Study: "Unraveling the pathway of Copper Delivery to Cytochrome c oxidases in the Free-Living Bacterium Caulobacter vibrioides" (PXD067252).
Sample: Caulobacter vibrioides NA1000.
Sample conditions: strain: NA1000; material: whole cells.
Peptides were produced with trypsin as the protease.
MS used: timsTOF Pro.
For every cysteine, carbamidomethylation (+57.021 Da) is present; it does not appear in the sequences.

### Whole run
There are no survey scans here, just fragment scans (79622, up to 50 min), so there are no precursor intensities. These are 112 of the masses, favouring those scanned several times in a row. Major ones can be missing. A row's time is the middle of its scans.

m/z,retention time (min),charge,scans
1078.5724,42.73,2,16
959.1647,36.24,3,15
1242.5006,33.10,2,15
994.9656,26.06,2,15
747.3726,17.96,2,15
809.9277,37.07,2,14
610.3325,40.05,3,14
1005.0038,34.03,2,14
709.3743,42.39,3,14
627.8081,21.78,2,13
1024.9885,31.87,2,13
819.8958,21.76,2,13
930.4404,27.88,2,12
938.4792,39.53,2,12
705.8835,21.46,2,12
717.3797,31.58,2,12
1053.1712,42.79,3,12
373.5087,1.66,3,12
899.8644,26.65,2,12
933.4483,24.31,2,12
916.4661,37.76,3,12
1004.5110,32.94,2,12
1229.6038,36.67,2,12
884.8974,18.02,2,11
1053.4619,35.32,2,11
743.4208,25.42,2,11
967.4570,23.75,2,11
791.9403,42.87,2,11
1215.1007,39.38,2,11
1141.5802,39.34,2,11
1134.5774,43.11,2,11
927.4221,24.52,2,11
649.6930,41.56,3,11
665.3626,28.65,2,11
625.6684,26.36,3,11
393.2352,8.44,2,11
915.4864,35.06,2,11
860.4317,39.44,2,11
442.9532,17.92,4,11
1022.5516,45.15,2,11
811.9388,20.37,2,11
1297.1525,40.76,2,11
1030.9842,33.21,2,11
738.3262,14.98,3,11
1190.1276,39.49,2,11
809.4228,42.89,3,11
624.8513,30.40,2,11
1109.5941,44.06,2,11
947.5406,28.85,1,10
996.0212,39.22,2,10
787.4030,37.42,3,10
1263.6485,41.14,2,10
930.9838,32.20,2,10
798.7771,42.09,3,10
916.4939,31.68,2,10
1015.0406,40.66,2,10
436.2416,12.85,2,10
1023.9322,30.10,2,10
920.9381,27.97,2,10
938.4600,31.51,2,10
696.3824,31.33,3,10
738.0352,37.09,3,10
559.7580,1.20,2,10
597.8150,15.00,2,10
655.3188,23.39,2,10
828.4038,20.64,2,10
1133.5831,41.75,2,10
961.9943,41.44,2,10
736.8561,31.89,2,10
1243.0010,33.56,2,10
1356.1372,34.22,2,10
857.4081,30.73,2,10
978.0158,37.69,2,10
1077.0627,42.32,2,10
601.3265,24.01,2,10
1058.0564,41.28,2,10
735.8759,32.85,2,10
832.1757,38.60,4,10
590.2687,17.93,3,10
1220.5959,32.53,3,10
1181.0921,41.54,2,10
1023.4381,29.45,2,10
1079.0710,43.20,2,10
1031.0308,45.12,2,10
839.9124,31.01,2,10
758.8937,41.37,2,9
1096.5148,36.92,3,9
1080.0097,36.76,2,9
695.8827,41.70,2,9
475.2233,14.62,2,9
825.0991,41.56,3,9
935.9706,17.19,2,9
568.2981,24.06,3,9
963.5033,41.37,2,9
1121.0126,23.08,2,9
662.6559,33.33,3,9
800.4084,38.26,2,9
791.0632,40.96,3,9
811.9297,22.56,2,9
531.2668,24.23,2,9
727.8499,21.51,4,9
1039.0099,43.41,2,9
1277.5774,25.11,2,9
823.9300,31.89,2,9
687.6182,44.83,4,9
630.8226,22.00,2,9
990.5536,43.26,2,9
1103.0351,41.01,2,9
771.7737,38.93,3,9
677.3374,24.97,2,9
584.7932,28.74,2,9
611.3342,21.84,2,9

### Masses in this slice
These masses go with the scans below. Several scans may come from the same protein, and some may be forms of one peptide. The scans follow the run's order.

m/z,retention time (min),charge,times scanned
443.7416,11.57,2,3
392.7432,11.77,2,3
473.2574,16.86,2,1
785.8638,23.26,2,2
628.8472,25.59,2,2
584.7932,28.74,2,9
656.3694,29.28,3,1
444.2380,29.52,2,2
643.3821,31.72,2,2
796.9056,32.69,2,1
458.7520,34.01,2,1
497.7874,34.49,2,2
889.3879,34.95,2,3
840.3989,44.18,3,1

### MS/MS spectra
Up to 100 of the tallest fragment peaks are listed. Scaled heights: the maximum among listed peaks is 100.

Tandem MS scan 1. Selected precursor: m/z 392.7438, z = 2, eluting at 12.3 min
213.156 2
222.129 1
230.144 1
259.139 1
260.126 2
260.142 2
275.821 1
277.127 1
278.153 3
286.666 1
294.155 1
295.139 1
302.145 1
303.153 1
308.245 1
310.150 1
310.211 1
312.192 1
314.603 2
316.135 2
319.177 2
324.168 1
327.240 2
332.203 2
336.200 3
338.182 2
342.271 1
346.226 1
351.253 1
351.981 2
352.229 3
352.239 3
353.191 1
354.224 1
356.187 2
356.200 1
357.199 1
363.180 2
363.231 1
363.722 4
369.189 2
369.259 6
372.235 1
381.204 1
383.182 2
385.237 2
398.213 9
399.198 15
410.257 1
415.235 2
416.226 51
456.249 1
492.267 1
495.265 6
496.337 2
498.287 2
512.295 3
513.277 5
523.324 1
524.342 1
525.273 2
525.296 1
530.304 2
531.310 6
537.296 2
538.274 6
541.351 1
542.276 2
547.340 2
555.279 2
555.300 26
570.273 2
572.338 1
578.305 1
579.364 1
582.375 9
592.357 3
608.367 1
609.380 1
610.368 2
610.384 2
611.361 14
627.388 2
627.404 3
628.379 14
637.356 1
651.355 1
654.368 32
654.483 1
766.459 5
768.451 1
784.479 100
Proposed sequence: LVRPGSR
Estimated probability: 0.98
Runners-up: none
What each peak is: 213.156 = b2; 278.153 = y5-17^2; 286.666 = y5^2; 302.145 = y3-17; 319.177 = y3; 336.200 = y6^2; 351.253 = b3-18; 352.239 = b3-17; 369.259 = b3; 398.213 = y4-18; 399.198 = y4-17; 416.226 = y4; 555.300 = y5-17; 582.375 = a6; 592.357 = b6-18; 610.368 = b6; 654.368 = y6-17; 784.479 = parent

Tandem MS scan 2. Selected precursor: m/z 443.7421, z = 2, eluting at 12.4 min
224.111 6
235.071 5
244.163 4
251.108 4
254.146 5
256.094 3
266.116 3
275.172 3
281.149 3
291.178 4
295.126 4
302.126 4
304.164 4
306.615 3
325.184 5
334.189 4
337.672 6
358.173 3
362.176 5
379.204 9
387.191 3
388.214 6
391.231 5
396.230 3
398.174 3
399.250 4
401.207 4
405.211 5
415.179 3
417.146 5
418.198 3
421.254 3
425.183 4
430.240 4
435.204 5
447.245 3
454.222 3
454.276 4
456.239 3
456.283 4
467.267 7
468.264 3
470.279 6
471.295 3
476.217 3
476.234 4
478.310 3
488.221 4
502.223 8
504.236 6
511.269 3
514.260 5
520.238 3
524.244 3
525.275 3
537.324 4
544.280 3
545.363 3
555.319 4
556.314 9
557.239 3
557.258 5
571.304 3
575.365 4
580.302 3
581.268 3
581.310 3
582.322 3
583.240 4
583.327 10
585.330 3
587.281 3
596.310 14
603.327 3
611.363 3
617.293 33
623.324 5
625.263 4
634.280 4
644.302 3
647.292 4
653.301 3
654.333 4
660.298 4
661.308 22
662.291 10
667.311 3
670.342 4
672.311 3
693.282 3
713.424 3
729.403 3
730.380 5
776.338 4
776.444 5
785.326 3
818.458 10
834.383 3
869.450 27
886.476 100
Proposed sequence: RLPSEER
Estimated probability: 0.90
Runners-up: none
What each peak is: 304.164 = y2; 454.276 = b4; 502.223 = y4-18; 520.238 = y4; 583.327 = b5; 617.293 = y5; 730.380 = y6; 886.476 = parent

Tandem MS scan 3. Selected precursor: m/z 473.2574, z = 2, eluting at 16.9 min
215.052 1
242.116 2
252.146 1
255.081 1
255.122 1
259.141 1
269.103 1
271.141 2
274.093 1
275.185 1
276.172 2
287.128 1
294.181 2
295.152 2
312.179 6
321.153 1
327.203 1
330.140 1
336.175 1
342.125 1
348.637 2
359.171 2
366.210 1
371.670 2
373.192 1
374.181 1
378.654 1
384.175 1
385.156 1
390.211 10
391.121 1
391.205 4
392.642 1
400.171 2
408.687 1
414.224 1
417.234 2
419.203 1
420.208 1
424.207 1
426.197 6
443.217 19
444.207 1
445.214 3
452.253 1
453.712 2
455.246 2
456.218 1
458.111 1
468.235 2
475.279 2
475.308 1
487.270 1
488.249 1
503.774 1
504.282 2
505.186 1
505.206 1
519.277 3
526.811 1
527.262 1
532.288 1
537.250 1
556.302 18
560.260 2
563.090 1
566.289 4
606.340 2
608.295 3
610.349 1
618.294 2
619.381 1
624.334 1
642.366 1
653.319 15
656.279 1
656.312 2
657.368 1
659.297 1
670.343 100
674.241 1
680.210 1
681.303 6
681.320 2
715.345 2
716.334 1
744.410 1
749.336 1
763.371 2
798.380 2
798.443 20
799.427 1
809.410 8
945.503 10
Proposed sequence: FKNIMHR
Estimated probability: 0.99
Runners-up: none
What each peak is: 259.141 = b2-17; 276.172 = b2; 295.152 = y2-17; 312.179 = y2; 359.171 = NIM internal; 373.192 = b3-17; 390.211 = b3; 391.205 = y6-17^2; 426.197 = y3-17; 443.217 = y3; 487.270 = KNIM internal; 556.302 = y4; 653.319 = y5-17; 670.343 = y5; 798.443 = y6; 945.503 = parent

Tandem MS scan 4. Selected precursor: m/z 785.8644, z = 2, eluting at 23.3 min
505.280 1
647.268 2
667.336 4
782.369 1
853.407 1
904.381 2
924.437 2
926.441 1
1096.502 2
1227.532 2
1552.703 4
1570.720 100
Proposed sequence: KSQMGDAADYSEIR
Estimated probability: 0.90
Runners-up: none
What each peak is: 667.336 = y5; 782.369 = y6; 853.407 = y7; 904.381 = b9; 924.437 = y8; 1096.502 = y10; 1227.532 = y11; 1570.720 = parent

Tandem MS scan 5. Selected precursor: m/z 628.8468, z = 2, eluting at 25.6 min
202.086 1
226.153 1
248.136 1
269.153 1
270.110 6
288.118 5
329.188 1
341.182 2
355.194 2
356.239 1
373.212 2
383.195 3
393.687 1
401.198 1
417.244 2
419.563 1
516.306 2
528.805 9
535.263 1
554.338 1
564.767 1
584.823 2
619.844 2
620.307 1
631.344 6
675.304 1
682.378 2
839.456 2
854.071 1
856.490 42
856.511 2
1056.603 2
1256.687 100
Proposed sequence: AESLPKDVIER
Estimated probability: 0.99
Runners-up: none
What each peak is: 270.110 = b3-18; 288.118 = b3; 341.182 = PKD internal; 383.195 = b4-18; 401.198 = b4; 417.244 = y3; 516.306 = y4; 528.805 = y9^2; 584.823 = y10-17^2; 619.844 = parent-18^2; 631.344 = y5; 682.378 = PKDVIE internal; 839.456 = y7-17; 856.490 = y7; 1056.603 = y9; 1256.687 = parent

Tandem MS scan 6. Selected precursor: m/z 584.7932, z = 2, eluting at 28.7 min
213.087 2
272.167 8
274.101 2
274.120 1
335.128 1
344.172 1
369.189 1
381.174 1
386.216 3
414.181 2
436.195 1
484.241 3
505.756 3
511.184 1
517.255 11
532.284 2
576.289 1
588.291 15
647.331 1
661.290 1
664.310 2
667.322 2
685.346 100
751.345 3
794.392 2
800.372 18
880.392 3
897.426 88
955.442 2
Proposed sequence: TGLPDPAMNPR
Estimated probability: 0.99
Runners-up: none
What each peak is: 213.087 = PD internal; 272.167 = y2; 369.189 = y3-17; 381.174 = PDPA internal; 386.216 = y3; 414.181 = PAMN internal; 484.241 = b5; 505.756 = y9^2; 517.255 = y4; 588.291 = y5; 685.346 = y6; 800.372 = y7; 880.392 = b9-17; 897.426 = b9

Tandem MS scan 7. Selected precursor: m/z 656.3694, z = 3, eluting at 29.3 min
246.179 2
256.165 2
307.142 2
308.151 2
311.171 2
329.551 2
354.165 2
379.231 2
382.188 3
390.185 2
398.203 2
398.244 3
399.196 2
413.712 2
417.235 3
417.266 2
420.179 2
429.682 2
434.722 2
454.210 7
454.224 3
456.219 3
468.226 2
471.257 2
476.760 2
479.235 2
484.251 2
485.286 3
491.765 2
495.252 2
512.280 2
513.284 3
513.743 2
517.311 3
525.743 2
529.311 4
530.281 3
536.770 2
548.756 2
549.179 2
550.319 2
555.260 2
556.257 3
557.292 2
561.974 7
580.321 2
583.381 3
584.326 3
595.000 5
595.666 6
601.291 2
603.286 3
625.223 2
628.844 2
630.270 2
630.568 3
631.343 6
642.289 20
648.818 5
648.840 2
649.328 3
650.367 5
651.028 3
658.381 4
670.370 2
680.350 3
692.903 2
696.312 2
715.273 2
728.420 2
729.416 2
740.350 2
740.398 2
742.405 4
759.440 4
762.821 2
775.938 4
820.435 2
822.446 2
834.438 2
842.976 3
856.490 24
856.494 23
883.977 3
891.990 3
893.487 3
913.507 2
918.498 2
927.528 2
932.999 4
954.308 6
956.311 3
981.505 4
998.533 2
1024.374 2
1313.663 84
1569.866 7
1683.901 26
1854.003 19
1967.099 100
Against scan 5, this peptide measures about 710.41 Da heavier. Shared peaks include scan 5's y5 and y7. Moved by the same mass: that scan's b3 to 998.533 (b10 here).
Proposed sequence: LAVNNAKAESLPKDVIER
Estimated probability: 0.99
Runners-up: none
What each peak is: 398.244 = b4; 485.286 = y8^2; 495.252 = b5-17; 512.280 = b5; 561.974 = y15^3; 584.326 = y10-18^2; 595.000 = y16^3; 628.844 = y11^2; 631.343 = y5; 650.367 = parent-18^3; 692.903 = y12^2; 728.420 = y13^2; 742.405 = y6-17; 759.440 = y6; 775.938 = b15^2; 856.490 = y7; 891.990 = y16^2; 893.487 = b9-18; 918.498 = y17-18^2; 981.505 = b10-17; 998.533 = b10; 1569.866 = y14; 1683.901 = y15; 1854.003 = y17; 1967.099 = parent

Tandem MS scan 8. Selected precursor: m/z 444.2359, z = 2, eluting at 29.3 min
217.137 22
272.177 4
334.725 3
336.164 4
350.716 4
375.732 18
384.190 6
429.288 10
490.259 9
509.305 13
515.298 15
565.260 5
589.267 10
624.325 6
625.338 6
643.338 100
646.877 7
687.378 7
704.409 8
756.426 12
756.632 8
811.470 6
Proposed sequence: none found

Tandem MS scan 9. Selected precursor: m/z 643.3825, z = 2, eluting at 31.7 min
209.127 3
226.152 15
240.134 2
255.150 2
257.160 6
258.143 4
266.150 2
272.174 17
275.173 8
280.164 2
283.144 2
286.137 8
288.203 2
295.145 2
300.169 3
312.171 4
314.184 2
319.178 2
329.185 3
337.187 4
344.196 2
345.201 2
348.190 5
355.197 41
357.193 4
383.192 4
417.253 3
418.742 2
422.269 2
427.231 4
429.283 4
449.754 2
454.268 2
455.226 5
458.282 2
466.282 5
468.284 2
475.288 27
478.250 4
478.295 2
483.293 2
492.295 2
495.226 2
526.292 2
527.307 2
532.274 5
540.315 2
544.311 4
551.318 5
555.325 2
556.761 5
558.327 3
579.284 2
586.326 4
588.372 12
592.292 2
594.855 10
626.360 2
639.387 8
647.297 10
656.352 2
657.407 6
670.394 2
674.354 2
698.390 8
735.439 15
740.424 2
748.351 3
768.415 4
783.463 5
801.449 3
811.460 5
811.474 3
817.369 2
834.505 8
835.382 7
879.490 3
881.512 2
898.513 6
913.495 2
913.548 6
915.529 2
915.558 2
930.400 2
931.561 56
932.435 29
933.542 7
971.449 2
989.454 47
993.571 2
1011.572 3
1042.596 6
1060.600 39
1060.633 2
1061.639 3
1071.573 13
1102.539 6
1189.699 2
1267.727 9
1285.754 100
Proposed sequence: PKEPVFISIQK
Estimated probability: 0.99
Runners-up: none
What each peak is: 209.127 = b2-17; 226.152 = b2; 257.160 = y2-18; 258.143 = y2-17; 275.173 = y2; 329.185 = SIQ internal; 337.187 = b3-18; 344.196 = PVF internal; 348.190 = FIS internal; 355.197 = b3; 449.754 = b8^2; 454.268 = KEPV internal; 466.282 = y8^2; 475.288 = y4; 544.311 = PVFIS internal; 551.318 = b5; 588.372 = y5; 594.855 = y10^2; 670.394 = a6; 698.390 = b6; 735.439 = y6; 811.474 = b7; 834.505 = y7; 898.513 = b8; 913.548 = y8-18; 931.561 = y8; 993.571 = b9-18; 1011.572 = b9; 1042.596 = y9-18; 1060.600 = y9; 1285.754 = parent

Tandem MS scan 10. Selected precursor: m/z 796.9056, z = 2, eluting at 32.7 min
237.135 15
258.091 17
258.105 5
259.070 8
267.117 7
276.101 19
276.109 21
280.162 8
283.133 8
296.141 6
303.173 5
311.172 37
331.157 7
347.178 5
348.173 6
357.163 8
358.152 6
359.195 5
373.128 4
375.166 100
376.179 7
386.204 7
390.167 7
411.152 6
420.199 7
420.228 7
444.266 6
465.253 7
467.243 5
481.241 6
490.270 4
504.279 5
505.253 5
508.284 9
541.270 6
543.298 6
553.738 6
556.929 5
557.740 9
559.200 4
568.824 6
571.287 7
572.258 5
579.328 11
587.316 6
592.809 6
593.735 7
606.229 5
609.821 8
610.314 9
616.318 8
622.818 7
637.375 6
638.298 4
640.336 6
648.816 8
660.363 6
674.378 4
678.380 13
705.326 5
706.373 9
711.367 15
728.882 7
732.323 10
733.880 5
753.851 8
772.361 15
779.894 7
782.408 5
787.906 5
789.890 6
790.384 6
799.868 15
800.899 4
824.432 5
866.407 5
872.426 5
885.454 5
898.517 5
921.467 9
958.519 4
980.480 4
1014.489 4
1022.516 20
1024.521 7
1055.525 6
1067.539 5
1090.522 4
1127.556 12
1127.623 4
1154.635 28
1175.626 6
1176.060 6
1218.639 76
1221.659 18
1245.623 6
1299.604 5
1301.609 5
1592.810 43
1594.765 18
Proposed sequence: M[+15.9949]QVPVTGDAVATLM[+15.9949]K
Estimated probability: 0.98
Runners-up: none
What each peak is: 258.091 = b2-18; 259.070 = b2-17; 276.101 = b2; 311.172 = b3-64; 347.178 = a3; 357.163 = b3-18; 375.166 = b3; 490.270 = y4-18; 508.284 = y4; 543.298 = a5; 571.287 = b5; 609.821 = y12^2; 660.363 = y6-18; 678.380 = y6; 787.906 = parent-18^2; 921.467 = y9; 958.519 = y10-64; 1014.489 = b10; 1022.516 = y10; 1154.635 = y12-64; 1218.639 = y12

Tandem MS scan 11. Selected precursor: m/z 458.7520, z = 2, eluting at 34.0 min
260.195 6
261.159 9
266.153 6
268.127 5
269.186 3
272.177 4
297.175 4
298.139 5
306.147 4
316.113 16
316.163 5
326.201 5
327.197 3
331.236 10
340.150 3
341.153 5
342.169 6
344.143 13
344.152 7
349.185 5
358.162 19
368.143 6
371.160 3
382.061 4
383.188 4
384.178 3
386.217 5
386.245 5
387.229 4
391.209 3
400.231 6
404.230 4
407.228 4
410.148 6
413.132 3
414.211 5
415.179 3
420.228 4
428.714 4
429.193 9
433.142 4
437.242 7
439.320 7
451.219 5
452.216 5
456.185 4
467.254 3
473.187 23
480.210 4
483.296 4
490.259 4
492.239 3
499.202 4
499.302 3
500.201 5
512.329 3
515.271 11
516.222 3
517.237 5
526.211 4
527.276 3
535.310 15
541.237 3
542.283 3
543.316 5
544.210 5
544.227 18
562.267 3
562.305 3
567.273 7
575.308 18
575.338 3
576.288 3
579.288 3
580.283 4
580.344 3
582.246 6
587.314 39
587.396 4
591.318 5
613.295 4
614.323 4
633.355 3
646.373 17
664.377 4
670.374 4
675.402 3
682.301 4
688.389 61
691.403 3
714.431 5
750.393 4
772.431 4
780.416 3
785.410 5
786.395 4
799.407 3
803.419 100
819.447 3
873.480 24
Proposed sequence: IDLDEALK
Estimated probability: 0.80
Runners-up: none
What each peak is: 260.195 = y2; 316.113 = DEA internal; 331.236 = y3; 340.150 = LDE-18 internal; 358.162 = LDE internal; 473.187 = DLDE internal; 575.308 = y5; 670.374 = y6-18; 688.389 = y6; 785.410 = y7-18; 786.395 = y7-17; 803.419 = y7

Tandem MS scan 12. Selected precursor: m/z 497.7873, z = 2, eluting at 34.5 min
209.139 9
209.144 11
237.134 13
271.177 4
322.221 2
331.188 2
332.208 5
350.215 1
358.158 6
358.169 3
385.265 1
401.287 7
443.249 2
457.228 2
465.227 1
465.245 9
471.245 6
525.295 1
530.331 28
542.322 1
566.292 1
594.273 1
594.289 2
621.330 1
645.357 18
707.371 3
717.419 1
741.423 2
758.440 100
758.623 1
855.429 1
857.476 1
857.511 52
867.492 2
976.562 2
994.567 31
Proposed sequence: HVLDELLR
Estimated probability: 0.99
Runners-up: none
What each peak is: 209.139 = a2; 237.134 = b2; 271.177 = y2-17; 322.221 = a3; 332.208 = b3-18; 350.215 = b3; 358.158 = LDE internal; 401.287 = y3; 457.228 = VLDE internal; 465.245 = b4; 471.245 = LDEL internal; 530.331 = y4; 566.292 = a5; 594.289 = b5; 645.357 = y5; 707.371 = b6; 758.440 = y6; 857.511 = y7; 994.567 = parent

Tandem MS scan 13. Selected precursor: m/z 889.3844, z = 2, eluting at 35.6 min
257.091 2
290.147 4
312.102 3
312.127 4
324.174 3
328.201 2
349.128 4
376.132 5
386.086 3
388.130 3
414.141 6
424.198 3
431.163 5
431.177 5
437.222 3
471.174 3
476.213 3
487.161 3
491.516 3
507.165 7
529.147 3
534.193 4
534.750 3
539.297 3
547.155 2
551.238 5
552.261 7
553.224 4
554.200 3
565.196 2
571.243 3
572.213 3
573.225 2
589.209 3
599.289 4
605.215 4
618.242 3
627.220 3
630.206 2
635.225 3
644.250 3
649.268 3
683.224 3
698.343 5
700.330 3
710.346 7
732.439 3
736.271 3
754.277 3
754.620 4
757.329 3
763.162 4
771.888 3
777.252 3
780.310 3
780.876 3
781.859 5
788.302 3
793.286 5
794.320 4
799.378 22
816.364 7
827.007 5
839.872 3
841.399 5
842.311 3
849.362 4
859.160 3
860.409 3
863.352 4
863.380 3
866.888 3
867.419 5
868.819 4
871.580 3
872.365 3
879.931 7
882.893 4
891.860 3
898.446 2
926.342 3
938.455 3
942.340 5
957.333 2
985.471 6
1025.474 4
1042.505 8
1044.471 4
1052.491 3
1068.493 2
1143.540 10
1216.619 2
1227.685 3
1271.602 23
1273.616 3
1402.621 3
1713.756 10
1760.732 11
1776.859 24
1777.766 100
Proposed sequence: M[+15.9949]GGNMGATGSVTFNFDR
Estimated probability: 0.95
Runners-up: MGGNM[+15.9949]GATGSVTFNFDR (prob. 0.05)
What each peak is (best match): 290.147 = y2; 312.127 = b4-64; 376.132 = b4; 437.222 = y3; 507.165 = b5; 547.155 = b6-17; 599.289 = y11-17^2; 635.225 = b7; 736.271 = b8; 793.286 = b9; 799.378 = y6; 898.446 = y7; 985.471 = y8; 1025.474 = y9-17; 1042.505 = y9; 1143.540 = y10; 1271.602 = y12; 1402.621 = y13; 1777.766 = parent

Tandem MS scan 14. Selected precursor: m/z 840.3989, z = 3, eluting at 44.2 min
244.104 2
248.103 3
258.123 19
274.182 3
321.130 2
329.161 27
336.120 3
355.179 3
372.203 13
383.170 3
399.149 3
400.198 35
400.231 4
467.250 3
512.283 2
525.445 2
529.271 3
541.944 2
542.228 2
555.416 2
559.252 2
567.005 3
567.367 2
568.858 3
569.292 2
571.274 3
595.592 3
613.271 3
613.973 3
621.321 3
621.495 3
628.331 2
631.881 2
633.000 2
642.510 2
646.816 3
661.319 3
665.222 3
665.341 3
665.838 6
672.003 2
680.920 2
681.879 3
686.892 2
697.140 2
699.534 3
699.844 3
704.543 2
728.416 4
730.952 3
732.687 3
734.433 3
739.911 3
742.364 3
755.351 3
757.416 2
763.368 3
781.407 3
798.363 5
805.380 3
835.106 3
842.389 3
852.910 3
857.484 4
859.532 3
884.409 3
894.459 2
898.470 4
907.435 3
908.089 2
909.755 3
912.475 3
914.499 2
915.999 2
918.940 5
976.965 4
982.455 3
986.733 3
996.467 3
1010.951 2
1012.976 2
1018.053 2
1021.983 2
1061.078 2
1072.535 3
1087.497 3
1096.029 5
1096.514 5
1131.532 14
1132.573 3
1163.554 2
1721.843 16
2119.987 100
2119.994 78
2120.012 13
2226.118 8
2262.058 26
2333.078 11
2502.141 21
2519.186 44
Proposed sequence: WAAAPADDPAFGLFHFANAGETSR
Estimated probability: 0.90
Runners-up: none
What each peak is: 258.123 = b2; 329.161 = b3; 372.203 = a4; 399.149 = PADD internal; 400.198 = b4; 805.380 = y8; 852.910 = y16-17^2; 918.940 = y17^2; 976.965 = b19-18^2; 1087.497 = y21-17^2; 1131.532 = y22^2; 1721.843 = y16; 2119.987 = y20; 2262.058 = y22; 2333.078 = y23; 2519.186 = parent

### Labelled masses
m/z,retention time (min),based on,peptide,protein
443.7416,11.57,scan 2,RLPSEER,chrR
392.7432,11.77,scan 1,LVRPGSR,Methyltransferase (A0A0H3C502)
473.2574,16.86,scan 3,FKNIMHR,CCNA_03352
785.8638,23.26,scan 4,KSQMGDAADYSEIR,CCNA_03352
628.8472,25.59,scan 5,AESLPKDVIER,CCNA_03352
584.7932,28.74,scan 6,TGLPDPAMNPR,CCNA_03352
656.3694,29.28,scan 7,LAVNNAKAESLPKDVIER,CCNA_03352
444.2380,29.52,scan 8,unknown,-
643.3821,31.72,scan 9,PKEPVFISIQK,ExbD-family protein (A0A0H3C4A4)
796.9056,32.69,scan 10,M[+15.9949]QVPVTGDAVATLM[+15.9949]K,CCNA_03352
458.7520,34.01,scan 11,IDLDEALK (uncertain),"RNA polymerase sigma factor (A0A0H3C794), if the peptide is right"
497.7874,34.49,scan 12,HVLDELLR,Methyltransferase (A0A0H3C502)
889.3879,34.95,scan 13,M[+15.9949]GGNMGATGSVTFNFDR (site uncertain),CCNA_03352
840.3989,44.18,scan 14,WAAAPADDPAFGLFHFANAGETSR,dTDP-4-dehydrorhamnose reductase (A0A0H3CFS1)

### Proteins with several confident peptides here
- Scans 1 and 12: 2 peptides of Methyltransferase (CCNA_00558, A0A0H3C502). These scans cover residues 15-21 and 98-105 of its 221 residues.
- Scans 3, 4, 5, 6, 7, 10 and 13: 7 peptides of Probable transcriptional regulatory protein CCNA_03352 (CCNA_03352, B8H462). These scans cover residues 7-13, 38-48, 51-68, 72-85, 119-135 and 208-222 of its 251 residues.